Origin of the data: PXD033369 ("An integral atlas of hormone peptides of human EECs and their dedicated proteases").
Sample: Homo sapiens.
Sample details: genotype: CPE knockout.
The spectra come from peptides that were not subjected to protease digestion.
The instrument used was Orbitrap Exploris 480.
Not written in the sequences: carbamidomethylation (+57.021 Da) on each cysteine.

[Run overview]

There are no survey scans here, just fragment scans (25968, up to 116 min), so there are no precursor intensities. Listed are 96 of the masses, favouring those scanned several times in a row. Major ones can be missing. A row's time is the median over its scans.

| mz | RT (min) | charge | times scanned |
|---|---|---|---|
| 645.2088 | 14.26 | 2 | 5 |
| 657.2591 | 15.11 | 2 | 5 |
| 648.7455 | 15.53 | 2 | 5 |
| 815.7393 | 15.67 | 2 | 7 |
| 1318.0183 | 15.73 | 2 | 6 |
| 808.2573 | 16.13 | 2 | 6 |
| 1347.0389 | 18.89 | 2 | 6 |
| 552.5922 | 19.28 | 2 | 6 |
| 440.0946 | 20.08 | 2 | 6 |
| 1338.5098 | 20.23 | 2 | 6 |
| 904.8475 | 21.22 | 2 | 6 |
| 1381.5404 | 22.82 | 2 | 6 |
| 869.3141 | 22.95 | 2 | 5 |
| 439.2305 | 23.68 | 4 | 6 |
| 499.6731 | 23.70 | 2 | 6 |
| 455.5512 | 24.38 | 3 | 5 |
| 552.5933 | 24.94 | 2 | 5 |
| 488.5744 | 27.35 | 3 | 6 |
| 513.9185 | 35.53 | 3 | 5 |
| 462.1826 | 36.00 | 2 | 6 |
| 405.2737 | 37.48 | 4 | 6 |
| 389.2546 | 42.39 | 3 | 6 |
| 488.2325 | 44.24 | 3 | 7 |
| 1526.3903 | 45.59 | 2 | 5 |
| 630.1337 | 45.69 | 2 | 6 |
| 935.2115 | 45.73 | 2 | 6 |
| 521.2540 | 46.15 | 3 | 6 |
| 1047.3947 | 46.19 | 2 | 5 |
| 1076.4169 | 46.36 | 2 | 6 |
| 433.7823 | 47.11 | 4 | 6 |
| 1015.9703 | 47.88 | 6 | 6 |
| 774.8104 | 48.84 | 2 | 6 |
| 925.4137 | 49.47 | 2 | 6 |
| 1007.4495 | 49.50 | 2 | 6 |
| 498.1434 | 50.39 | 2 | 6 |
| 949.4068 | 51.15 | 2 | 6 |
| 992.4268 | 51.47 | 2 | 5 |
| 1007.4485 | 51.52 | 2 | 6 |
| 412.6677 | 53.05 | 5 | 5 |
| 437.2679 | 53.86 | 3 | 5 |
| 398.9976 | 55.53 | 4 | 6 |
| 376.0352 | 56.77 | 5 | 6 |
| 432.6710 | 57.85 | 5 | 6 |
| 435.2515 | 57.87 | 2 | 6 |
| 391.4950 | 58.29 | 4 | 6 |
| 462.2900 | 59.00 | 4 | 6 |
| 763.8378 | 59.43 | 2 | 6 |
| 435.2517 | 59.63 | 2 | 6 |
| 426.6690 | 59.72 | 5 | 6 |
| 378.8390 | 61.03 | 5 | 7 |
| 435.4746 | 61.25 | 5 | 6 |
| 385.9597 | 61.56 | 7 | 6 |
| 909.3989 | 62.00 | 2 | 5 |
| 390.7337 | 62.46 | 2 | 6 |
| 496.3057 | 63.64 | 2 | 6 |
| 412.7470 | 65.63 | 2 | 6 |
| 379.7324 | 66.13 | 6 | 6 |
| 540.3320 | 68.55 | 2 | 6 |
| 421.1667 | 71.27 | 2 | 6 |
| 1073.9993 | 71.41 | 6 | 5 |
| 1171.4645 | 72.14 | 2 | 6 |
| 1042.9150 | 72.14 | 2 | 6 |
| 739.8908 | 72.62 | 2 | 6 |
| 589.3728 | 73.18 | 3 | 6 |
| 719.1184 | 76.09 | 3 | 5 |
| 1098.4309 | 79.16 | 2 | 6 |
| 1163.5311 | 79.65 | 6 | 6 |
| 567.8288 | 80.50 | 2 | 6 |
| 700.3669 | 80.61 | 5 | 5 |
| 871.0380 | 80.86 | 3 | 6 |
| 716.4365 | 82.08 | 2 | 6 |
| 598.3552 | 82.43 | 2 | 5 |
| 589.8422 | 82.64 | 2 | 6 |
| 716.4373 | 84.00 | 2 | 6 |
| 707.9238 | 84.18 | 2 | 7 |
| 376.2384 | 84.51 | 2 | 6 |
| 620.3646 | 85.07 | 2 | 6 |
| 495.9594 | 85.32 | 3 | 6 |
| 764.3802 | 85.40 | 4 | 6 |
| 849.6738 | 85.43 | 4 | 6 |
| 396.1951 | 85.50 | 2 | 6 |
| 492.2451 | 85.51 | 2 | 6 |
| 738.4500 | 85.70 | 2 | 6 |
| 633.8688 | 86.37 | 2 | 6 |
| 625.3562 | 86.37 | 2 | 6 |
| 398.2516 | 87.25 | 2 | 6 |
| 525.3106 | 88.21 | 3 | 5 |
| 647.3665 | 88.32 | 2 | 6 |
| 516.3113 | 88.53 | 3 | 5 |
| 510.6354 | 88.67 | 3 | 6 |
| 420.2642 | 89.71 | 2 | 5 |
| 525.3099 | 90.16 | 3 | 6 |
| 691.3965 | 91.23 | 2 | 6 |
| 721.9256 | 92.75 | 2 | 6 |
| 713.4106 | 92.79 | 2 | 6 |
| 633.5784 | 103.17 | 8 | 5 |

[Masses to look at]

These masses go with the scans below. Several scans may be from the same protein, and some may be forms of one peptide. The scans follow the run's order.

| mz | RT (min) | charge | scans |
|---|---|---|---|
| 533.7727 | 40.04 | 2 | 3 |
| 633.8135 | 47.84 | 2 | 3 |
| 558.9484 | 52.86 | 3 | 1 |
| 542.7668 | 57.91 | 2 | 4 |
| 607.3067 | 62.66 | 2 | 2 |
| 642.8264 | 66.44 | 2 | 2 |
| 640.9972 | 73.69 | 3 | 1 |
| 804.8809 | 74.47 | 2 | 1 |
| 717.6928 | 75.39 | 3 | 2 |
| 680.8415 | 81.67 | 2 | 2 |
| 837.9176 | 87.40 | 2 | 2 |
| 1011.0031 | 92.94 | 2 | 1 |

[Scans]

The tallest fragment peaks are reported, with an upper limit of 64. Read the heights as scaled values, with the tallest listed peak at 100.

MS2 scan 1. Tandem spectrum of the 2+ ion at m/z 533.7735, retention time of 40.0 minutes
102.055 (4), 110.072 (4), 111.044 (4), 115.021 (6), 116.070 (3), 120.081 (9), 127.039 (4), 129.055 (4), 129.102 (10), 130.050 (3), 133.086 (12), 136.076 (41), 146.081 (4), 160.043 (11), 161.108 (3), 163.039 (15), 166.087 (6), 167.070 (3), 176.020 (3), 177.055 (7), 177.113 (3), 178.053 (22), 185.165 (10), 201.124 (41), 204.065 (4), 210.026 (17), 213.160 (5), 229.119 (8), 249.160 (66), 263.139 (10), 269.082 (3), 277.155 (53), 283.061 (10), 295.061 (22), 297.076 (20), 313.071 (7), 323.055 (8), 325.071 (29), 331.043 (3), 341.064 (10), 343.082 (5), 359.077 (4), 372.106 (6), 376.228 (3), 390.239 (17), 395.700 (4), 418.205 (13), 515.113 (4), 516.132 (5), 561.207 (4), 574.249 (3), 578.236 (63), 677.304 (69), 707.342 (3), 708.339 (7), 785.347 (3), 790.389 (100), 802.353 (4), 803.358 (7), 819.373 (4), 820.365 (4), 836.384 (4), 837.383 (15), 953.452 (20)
Peaks accounted for: 418.205: y4; 578.236: y5 +C; 677.304: y6 +V; 790.389: y7 +L; 395.700: y7++; 953.452: y8 +Y; 277.155: b2 +LY; 390.239: b3 +L; 561.207: y5-NH3; 249.160: a2; 185.165: internal-LV-CO; 213.160: internal-LV; 102.055: imm. E; 136.076: imm. Y
Proposed peptides:
  LYLVCGERG	99%
From: Insulin (INS, P01308) (or a close relative)

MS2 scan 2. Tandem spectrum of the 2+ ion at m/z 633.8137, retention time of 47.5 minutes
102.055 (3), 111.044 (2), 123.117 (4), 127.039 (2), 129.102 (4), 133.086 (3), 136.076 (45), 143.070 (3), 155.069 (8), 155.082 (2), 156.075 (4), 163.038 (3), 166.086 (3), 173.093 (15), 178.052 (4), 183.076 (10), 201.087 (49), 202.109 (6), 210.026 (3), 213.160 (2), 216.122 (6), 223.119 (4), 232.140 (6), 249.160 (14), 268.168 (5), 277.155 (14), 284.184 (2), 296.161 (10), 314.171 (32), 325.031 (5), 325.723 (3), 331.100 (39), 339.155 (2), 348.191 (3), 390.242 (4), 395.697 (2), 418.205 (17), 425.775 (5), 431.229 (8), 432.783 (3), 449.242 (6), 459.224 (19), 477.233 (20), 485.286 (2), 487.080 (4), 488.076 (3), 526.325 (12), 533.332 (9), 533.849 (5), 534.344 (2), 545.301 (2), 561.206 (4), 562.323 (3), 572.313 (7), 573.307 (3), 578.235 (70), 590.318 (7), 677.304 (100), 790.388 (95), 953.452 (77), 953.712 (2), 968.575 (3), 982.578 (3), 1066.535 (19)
Against scan 1, this peptide measures about 200.08 Da heavier. The peaks in common include that scan's y4, y5, y6, y7, y7++ and y8. Moved by the same mass: scan 1's b2 to 477.233 (b4 here), b3 to 590.318 (b5 here).
Peaks accounted for: 232.140: y2 +RG; 418.205: y4 +GE; 578.235: y5 +C; 677.304: y6 +V; 339.155: y6++; 790.388: y7 +L; 395.697: y7++; 953.452: y8 +Y; 1066.535: y9 +L; 201.087: b2 +EA; 314.171: b3 +L; 477.233: b4 +Y; 590.318: b5 +L; 561.206: y5-NH3; 183.076: b2-H2O; 296.161: b3-H2O; 459.224: b4-H2O; 572.313: b5-H2O; 102.055: a1; 173.093: a2; 449.242: a4; 562.323: a5; 213.160: internal-LV; 249.160: internal-LY-CO; 277.155: internal-LY; 348.191: internal-ALY; 390.242: internal-LYL; 136.076: imm. Y
Proposed peptides:
  EALYLVCGERG	99%
From: Insulin (INS, P01308) (or a close relative)

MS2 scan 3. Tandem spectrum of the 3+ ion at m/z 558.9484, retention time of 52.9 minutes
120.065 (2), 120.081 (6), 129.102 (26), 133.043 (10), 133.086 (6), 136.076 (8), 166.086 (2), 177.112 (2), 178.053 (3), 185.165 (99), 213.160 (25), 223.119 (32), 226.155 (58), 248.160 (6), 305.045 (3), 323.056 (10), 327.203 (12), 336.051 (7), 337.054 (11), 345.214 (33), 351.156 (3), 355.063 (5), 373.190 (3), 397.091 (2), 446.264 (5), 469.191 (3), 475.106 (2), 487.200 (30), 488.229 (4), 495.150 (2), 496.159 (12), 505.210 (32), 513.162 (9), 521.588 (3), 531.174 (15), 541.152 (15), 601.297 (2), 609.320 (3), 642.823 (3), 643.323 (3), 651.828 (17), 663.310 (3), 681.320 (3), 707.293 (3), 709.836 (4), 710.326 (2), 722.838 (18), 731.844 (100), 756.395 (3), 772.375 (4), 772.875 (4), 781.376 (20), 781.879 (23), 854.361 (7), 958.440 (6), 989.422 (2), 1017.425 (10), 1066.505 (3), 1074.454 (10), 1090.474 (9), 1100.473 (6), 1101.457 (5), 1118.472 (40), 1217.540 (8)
Peaks accounted for: 120.065: y1 +T; 248.160: y2 +K; 345.214: y3 +P; 446.264: y4 +T; 609.320: y5 +Y; 756.395: y6 +F; 651.828: y11++; 731.844: y12++ +C; 488.229: y12+++; 781.376: y13++ +V; 213.160: b2 +LV; 373.190: b3 +C; 772.375: b7; 1066.505: b9 +FF; 327.203: y3-H2O; 642.823: y11-H2O++; 643.323: y11-NH3++; 722.838: y12-H2O++; 185.165: a2; 226.155: internal-PK; 120.081: imm. F; 133.043: imm. C(cam); 136.076: imm. Y; 781.879: y13++ 13C
Proposed peptides:
  LVCGERGFFYTPKT	99%
From: Insulin (INS, P01308) (or a close relative)

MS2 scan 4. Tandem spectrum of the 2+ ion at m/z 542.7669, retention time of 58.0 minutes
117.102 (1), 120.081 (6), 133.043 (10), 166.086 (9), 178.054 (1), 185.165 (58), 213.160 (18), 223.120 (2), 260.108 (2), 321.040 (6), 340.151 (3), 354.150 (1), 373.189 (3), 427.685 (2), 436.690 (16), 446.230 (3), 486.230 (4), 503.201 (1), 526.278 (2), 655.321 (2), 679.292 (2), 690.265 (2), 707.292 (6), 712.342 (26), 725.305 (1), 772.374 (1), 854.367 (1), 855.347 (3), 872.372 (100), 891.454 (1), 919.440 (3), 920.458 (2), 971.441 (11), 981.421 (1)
Compared with scan 3, this peptide measures about 590.30 Da lighter. Shared peaks include that scan's b2, b3 and b7. Shifted by that mass, divided by the ion's charge: scan 3's y6 to 166.086 (y1 here), y12++ to 436.690 (y7++ here).
Peaks accounted for: 166.086: y1 +F; 526.278: y4 +RGF; 655.321: y5 +E; 712.342: y6 +G; 872.372: y7 +C; 436.690: y7++; 971.441: y8 +V; 213.160: b2 +LV; 373.189: b3 +C; 772.374: b7; 919.440: b8 +F; 854.367: y7-H2O; 855.347: y7-NH3; 427.685: y7-H2O++; 185.165: a2; 891.454: a8; 260.108: internal-VC; 503.201: internal-CGER; 120.081: imm. F; 133.043: imm. C(cam)
Proposed peptides:
  LVCGERGFF	99%
From: Insulin (INS, P01308) (or a close relative)

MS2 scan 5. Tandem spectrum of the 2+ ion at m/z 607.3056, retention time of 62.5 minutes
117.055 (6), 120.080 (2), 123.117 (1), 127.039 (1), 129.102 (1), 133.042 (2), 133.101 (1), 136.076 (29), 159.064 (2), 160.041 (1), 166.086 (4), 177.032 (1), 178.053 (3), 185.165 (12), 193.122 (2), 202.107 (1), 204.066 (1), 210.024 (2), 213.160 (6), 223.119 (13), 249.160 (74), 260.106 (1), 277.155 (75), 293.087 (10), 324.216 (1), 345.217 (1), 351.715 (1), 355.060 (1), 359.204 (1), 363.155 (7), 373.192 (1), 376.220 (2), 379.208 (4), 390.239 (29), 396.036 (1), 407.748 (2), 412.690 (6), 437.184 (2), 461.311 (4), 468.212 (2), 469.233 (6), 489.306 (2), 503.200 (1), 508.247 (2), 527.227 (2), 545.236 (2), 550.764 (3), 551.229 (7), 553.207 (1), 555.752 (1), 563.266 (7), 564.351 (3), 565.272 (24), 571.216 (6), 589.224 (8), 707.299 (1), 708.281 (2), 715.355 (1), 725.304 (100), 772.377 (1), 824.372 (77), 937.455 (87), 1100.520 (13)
Relative to scan 1, this peptide measures about 147.06 Da heavier. Shared peaks include that scan's b2 and b3. Moved by the same mass, divided by the ion's charge: scan 1's y4 to 565.272 (y5 here), y5 to 725.304 (y6 here), y6 to 824.372 (y7 here), y7 to 937.455 (y8 here), y7++ to 469.233 (y8++ here).
Peaks accounted for: 166.086: y1 +F; 379.208: y3 +RG; 508.247: y4 +E; 565.272: y5 +G; 725.304: y6 +C; 363.155: y6++; 824.372: y7 +V; 412.690: y7++; 937.455: y8 +L; 469.233: y8++; 1100.520: y9 +Y; 550.764: y9++; 277.155: b2 +LY; 390.239: b3 +L; 489.306: b4 +V; 707.299: y6-H2O; 708.281: y6-NH3; 249.160: a2; 461.311: a4; 185.165: internal-LV-CO; 213.160: internal-LV; 260.106: internal-VC; 373.192: internal-LVC; 376.220: internal-YLV; 503.200: internal-CGER; 120.080: imm. F; 133.042: imm. C(cam); 136.076: imm. Y
Proposed peptides:
  LYLVCGERGF	99%
From: Insulin (INS, P01308) (or a close relative)

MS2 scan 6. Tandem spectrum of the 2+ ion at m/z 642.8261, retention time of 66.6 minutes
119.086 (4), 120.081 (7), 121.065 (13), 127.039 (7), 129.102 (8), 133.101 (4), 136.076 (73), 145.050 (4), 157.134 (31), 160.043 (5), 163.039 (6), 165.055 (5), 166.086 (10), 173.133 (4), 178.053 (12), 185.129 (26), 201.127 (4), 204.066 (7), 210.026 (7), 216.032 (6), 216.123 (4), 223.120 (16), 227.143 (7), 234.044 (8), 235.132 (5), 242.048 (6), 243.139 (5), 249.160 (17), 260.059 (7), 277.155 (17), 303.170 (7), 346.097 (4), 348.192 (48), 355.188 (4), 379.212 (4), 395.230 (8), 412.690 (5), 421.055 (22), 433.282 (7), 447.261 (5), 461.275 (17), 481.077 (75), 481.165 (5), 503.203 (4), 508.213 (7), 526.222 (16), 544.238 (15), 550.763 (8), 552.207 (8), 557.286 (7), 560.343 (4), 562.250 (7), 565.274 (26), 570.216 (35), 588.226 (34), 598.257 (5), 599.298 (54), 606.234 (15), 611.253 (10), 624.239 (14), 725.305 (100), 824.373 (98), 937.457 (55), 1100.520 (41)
Relative to scan 5, this peptide measures about 71.04 Da heavier. Recurring here: scan 5's y3, y5, y6, y7, y7++, y8, y9 and y9++. Shifted by that mass: that scan's b2 to 348.192 (b3 here), b3 to 461.275 (b4 here), b4 to 560.343 (b5 here).
Peaks accounted for: 166.086: y1 +F; 379.212: y3 +RG; 565.274: y5 +GE; 725.305: y6 +C; 824.373: y7 +V; 412.690: y7++; 937.457: y8 +L; 1100.520: y9 +Y; 550.763: y9++; 185.129: b2 +AL; 348.192: b3 +Y; 461.275: b4 +L; 560.343: b5 +V; 157.134: a2; 433.282: a4; 249.160: internal-LY-CO; 277.155: internal-LY; 503.203: internal-CGER; 120.081: imm. F; 136.076: imm. Y
Proposed peptides:
  ALYLVCGERGF	99%
From: Insulin (INS, P01308) (or a close relative)

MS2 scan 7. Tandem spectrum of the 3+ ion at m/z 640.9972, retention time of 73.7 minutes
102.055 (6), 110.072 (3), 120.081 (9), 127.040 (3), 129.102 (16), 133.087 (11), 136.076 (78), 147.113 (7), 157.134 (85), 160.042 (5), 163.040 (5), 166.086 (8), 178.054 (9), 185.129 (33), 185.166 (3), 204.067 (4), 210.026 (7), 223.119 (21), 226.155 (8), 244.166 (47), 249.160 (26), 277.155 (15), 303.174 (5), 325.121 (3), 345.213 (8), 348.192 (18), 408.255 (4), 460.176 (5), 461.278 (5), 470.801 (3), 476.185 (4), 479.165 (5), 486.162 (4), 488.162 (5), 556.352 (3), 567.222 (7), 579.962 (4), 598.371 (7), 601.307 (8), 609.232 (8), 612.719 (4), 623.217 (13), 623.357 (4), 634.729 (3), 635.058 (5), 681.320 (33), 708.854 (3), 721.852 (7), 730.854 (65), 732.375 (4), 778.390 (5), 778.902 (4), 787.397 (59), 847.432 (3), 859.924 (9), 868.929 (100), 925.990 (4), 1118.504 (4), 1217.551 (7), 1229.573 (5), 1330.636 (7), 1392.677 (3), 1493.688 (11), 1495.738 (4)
Compared with scan 6, the neutral mass is about 636.33 Da heavier. Recurring here: that scan's b2, b3 and b4. Moved by the same mass, divided by the ion's charge: that scan's y7++ to 730.854 (y12++ here), y9++ to 868.929 (y14++ here).
Peaks accounted for: 147.113: y1 +K; 244.166: y2 +P; 345.213: y3 +T; 601.307: y10++; 681.320: y11++ +C; 730.854: y12++ +V; 787.397: y13++ +L; 868.929: y14++ +Y; 185.129: b2 +AL; 348.192: b3 +Y; 461.278: b4 +L; 129.102: y1-H2O; 226.155: y2-H2O; 721.852: y12-H2O++; 778.390: y13-H2O++; 859.924: y14-H2O++; 157.134: a2; 249.160: internal-LY-CO; 277.155: internal-LY; 102.055: imm. E; 120.081: imm. F; 136.076: imm. Y
Proposed peptides:
  ALYLVCGERGFFYTPK	99%
From: Insulin (INS, P01308) (or a close relative)

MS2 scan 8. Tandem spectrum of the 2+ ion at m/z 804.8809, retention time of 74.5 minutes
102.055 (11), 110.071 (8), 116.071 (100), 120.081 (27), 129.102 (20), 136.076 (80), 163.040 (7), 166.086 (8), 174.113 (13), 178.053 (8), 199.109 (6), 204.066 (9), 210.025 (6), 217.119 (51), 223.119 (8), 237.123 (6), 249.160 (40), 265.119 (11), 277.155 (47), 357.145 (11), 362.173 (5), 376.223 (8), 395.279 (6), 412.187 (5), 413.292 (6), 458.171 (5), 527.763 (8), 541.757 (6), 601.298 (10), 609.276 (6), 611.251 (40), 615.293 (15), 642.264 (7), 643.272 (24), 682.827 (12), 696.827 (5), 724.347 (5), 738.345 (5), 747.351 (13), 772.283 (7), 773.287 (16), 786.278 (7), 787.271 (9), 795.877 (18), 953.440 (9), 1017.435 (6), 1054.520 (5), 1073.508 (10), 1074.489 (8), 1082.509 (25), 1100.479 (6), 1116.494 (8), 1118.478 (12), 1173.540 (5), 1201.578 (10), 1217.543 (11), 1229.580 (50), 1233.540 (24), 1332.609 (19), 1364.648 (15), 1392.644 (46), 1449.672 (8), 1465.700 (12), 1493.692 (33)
Peaks accounted for: 116.071: y1 +P; 217.119: y2 +T; 1073.508: y9; 1233.540: y10 +C; 1332.609: y11 +V; 277.155: b2 +YL; 376.223: b3 +V; 1082.509: b9; 541.757: b9++; 1229.580: b10 +F; 615.293: b10++; 1392.644: b11 +Y; 696.827: b11++; 1493.692: b12 +T; 747.351: b12++; 199.109: y2-H2O; 362.173: y3-H2O; 738.345: b12-H2O++; 249.160: a2; 1054.520: a9; 1201.578: a10; 1364.648: a11; 1465.700: a12; 795.877: prec-H2O++; 237.123: internal-YT-CO; 265.119: internal-YT; 412.187: internal-FYT; 102.055: imm. E; 120.081: imm. F; 136.076: imm. Y
Proposed peptides:
  YLVCGERGFFYTP	98%
From: Insulin (INS, P01308) (or a close relative)

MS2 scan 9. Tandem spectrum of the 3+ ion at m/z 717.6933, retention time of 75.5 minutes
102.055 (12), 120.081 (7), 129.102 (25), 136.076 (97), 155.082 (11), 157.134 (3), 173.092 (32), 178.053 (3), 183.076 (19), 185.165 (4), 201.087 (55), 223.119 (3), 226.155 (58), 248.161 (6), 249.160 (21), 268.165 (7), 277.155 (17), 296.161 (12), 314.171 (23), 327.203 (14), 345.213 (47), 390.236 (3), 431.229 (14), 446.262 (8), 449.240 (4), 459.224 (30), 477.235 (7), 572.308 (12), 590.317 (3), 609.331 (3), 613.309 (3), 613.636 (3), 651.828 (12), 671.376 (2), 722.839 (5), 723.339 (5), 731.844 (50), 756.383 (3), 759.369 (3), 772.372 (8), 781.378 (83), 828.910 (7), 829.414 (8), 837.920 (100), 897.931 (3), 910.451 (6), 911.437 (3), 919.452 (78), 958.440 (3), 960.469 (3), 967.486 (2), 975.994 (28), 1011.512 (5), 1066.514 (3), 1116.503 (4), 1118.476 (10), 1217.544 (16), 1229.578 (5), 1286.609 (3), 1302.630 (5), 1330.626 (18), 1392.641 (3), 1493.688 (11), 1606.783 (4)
Against scan 3, this peptide measures about 476.23 Da heavier. Recurring here: that scan's y2, y3, y4, y5, y11++, y12++ and y13++.
Peaks accounted for: 248.161: y2 +KT; 345.213: y3 +P; 446.262: y4 +T; 609.331: y5 +Y; 651.828: y11++; 731.844: y12++ +C; 781.378: y13++ +V; 837.920: y14++ +L; 919.452: y15++ +Y; 975.994: y16++ +L; 1011.512: y17++ +A; 201.087: b2 +EA; 314.171: b3 +L; 477.235: b4 +Y; 590.317: b5 +L; 327.203: y3-H2O; 722.839: y12-H2O++; 772.372: y13-H2O++; 828.910: y14-H2O++; 829.414: y14-NH3++; 910.451: y15-H2O++; 967.486: y16-NH3++; 183.076: b2-H2O; 296.161: b3-H2O; 459.224: b4-H2O; 572.308: b5-H2O; 671.376: b6-H2O; 102.055: a1; 173.092: a2; 449.240: a4; 226.155: internal-PK; 249.160: internal-LY-CO; 277.155: internal-LY; 390.236: internal-LYL; 120.081: imm. F; 136.076: imm. Y; 723.339: y12-H2O++ 13C
Proposed peptides:
  EALYLVCGERGFFYTPKT	99%
From: Insulin (INS, P01308) (or a close relative)

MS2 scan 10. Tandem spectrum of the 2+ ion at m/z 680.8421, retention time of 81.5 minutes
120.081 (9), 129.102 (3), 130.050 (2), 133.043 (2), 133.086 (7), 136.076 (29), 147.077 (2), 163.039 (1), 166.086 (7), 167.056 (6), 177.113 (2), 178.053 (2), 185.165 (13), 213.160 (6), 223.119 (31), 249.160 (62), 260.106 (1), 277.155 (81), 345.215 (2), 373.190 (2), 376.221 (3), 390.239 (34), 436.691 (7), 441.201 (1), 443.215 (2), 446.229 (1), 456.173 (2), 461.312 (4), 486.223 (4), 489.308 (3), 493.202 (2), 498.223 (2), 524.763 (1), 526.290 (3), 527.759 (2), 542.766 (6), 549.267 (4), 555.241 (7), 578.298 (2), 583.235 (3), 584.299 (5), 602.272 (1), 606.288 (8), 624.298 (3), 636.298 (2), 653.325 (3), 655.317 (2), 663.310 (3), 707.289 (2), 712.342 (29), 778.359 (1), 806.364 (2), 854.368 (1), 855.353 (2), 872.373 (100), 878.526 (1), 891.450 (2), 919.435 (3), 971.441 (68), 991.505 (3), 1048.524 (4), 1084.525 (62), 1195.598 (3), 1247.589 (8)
Relative to scan 5, this peptide measures about 147.07 Da heavier. The peaks in common include scan 5's b2, b3, b4 and y1. Shifted by that mass, divided by the ion's charge: that scan's y4 to 655.317 (y5 here), y5 to 712.342 (y6 here), y6 to 872.373 (y7 here), y6++ to 436.691 (y7++ here), y7 to 971.441 (y8 here).
Peaks accounted for: 166.086: y1 +F; 655.317: y5; 712.342: y6 +G; 872.373: y7 +C; 436.691: y7++; 971.441: y8 +V; 486.223: y8++; 1084.525: y9 +L; 542.766: y9++; 1247.589: y10 +Y; 624.298: y10++; 277.155: b2 +LY; 390.239: b3 +L; 489.308: b4 +V; 991.505: b8; 1048.524: b9 +G; 524.763: b9++; 1195.598: b10 +F; 854.368: y7-H2O; 855.353: y7-NH3; 249.160: a2; 461.312: a4; 185.165: internal-LV-CO; 213.160: internal-LV; 260.106: internal-VC; 373.190: internal-LVC; 376.221: internal-YLV; 120.081: imm. F; 133.043: imm. C(cam); 136.076: imm. Y
Proposed peptides:
  LYLVCGERGFF	99%
From: Insulin (INS, P01308) (or a close relative)

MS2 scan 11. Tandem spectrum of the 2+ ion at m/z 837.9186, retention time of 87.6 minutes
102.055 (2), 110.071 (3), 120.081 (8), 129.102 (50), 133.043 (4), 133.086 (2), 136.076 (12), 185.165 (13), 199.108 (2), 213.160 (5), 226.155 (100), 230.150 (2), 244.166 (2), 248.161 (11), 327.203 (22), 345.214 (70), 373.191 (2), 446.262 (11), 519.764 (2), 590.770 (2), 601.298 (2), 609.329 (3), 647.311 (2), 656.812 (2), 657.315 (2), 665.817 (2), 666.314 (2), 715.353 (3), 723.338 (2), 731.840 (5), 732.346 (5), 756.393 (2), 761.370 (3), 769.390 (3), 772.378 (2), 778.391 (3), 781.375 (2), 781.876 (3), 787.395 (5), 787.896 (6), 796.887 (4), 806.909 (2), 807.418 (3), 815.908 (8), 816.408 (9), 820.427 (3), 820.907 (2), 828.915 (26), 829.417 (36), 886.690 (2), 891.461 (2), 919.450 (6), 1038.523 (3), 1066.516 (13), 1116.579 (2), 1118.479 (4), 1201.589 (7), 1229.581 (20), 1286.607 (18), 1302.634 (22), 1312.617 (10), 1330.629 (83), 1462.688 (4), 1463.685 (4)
The same neutral mass as scan 3, in a different charge state, but 35 min later. Recurring here: that scan's b9, y2, y3, y4, y5, y6, y12++ and y13++.
Peaks accounted for: 248.161: y2 +KT; 345.214: y3 +P; 446.262: y4 +T; 609.329: y5 +Y; 756.393: y6 +F; 1116.579: y9 +RGF; 1462.688: y12 +CGE; 731.840: y12++; 781.375: y13++ +V; 213.160: b2 +LV; 373.191: b3 +C; 715.353: b6 +GER; 772.378: b7 +G; 919.450: b8 +F; 1066.516: b9 +F; 1229.581: b10 +Y; 1330.629: b11 +T; 665.817: b11++; 778.391: b13++ +PK; 102.055: y1-H2O; 230.150: y2-H2O; 327.203: y3-H2O; 723.338: y12-NH3++; 1312.617: b11-H2O; 656.812: b11-H2O++; 769.390: b13-H2O++; 185.165: a2; 1038.523: a9; 1201.589: a10; 1302.634: a11; 828.915: prec-H2O++; 199.108: internal-TP; 226.155: internal-PK; 120.081: imm. F; 133.043: imm. C(cam); 136.076: imm. Y; 657.315: b11-H2O++ 13C; 666.314: b11++ 13C; 732.346: y12++ 13C; 781.876: y13++ 13C; 829.417: prec-H2O++ 13C; 1463.685: y12 13C
Proposed peptides:
  LVCGERGFFYTPKT	99%
From: Insulin (INS, P01308) (or a close relative)

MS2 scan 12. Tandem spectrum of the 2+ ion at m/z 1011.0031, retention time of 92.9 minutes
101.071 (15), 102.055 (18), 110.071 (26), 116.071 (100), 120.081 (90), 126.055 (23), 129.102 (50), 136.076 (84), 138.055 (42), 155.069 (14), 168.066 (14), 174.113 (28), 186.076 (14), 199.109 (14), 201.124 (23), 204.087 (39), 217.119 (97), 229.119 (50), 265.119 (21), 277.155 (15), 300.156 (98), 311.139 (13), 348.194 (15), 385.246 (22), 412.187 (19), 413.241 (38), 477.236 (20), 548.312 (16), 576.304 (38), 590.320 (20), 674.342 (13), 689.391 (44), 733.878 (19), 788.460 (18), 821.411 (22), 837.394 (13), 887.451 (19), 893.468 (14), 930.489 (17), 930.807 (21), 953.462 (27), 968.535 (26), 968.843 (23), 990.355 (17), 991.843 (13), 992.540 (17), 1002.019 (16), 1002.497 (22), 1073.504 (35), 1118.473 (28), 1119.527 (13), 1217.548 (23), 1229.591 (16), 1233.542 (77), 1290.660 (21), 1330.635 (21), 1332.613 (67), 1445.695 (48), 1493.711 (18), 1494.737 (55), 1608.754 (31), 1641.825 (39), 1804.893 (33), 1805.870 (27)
Against scan 8, the neutral mass is about 412.24 Da heavier. Shared peaks include scan 8's y1, y2, y9, y10 and y11. Shifted by that mass, divided by the ion's charge: that scan's b2 to 689.391 (b6 here), b3 to 788.460 (b7 here), b9 to 1494.737 (b13 here), b10 to 1641.825 (b14 here), b10++ to 821.411 (b14++ here).
Peaks accounted for: 116.071: y1 +P; 217.119: y2 +T; 887.451: y7; 1073.504: y9 +GE; 1233.542: y10 +C; 1332.613: y11 +V; 1445.695: y12 +L; 1608.754: y13 +Y; 229.119: b2 +VE; 300.156: b3 +A; 413.241: b4 +L; 576.304: b5 +Y; 689.391: b6 +L; 788.460: b7 +V; 1290.660: b11; 674.342: b12++ +G; 1494.737: b13 +F; 1641.825: b14 +F; 821.411: b14++; 1804.893: b15 +Y; 953.462: b16++ +T; 199.109: y2-H2O; 930.489: b8-H2O; 1330.635: b12-NH3; 201.124: a2; 385.246: a4; 548.312: a5; 1002.497: prec-NH3++; 265.119: internal-YT; 277.155: internal-LY; 311.139: internal-FY; 348.194: internal-ALY; 412.187: internal-FYT; 477.236: internal-EALY; 102.055: imm. E; 120.081: imm. F; 136.076: imm. Y
Proposed peptides:
  VEALYLVCGERGFFYTP	90%
From: Insulin (INS, P01308) (or a close relative)

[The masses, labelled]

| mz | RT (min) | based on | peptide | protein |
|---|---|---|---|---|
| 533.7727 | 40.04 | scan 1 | LYLVCGERG | INS (or a close relative) |
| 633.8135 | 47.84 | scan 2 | EALYLVCGERG | INS (or a close relative) |
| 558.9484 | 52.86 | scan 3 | LVCGERGFFYTPKT | INS (or a close relative) |
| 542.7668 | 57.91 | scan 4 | LVCGERGFF | INS (or a close relative) |
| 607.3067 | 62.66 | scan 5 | LYLVCGERGF | INS (or a close relative) |
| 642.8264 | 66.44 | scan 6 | ALYLVCGERGF | INS (or a close relative) |
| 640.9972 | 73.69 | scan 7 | ALYLVCGERGFFYTPK | INS (or a close relative) |
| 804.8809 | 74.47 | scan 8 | YLVCGERGFFYTP | INS (or a close relative) |
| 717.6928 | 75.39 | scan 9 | EALYLVCGERGFFYTPKT | INS (or a close relative) |
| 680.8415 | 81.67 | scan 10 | LYLVCGERGFF | INS (or a close relative) |
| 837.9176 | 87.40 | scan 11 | LVCGERGFFYTPKT | INS (or a close relative) |
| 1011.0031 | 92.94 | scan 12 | VEALYLVCGERGFFYTP | INS (or a close relative) |

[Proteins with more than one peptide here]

- Scans 1, 2, 3, 4, 5, 6, 7, 8, 9, 10, 11 and 12: 11 peptides of Insulin (INS, P01308). These scans cover residues 36-54 of its 110 residues. Each could also come from a close relative.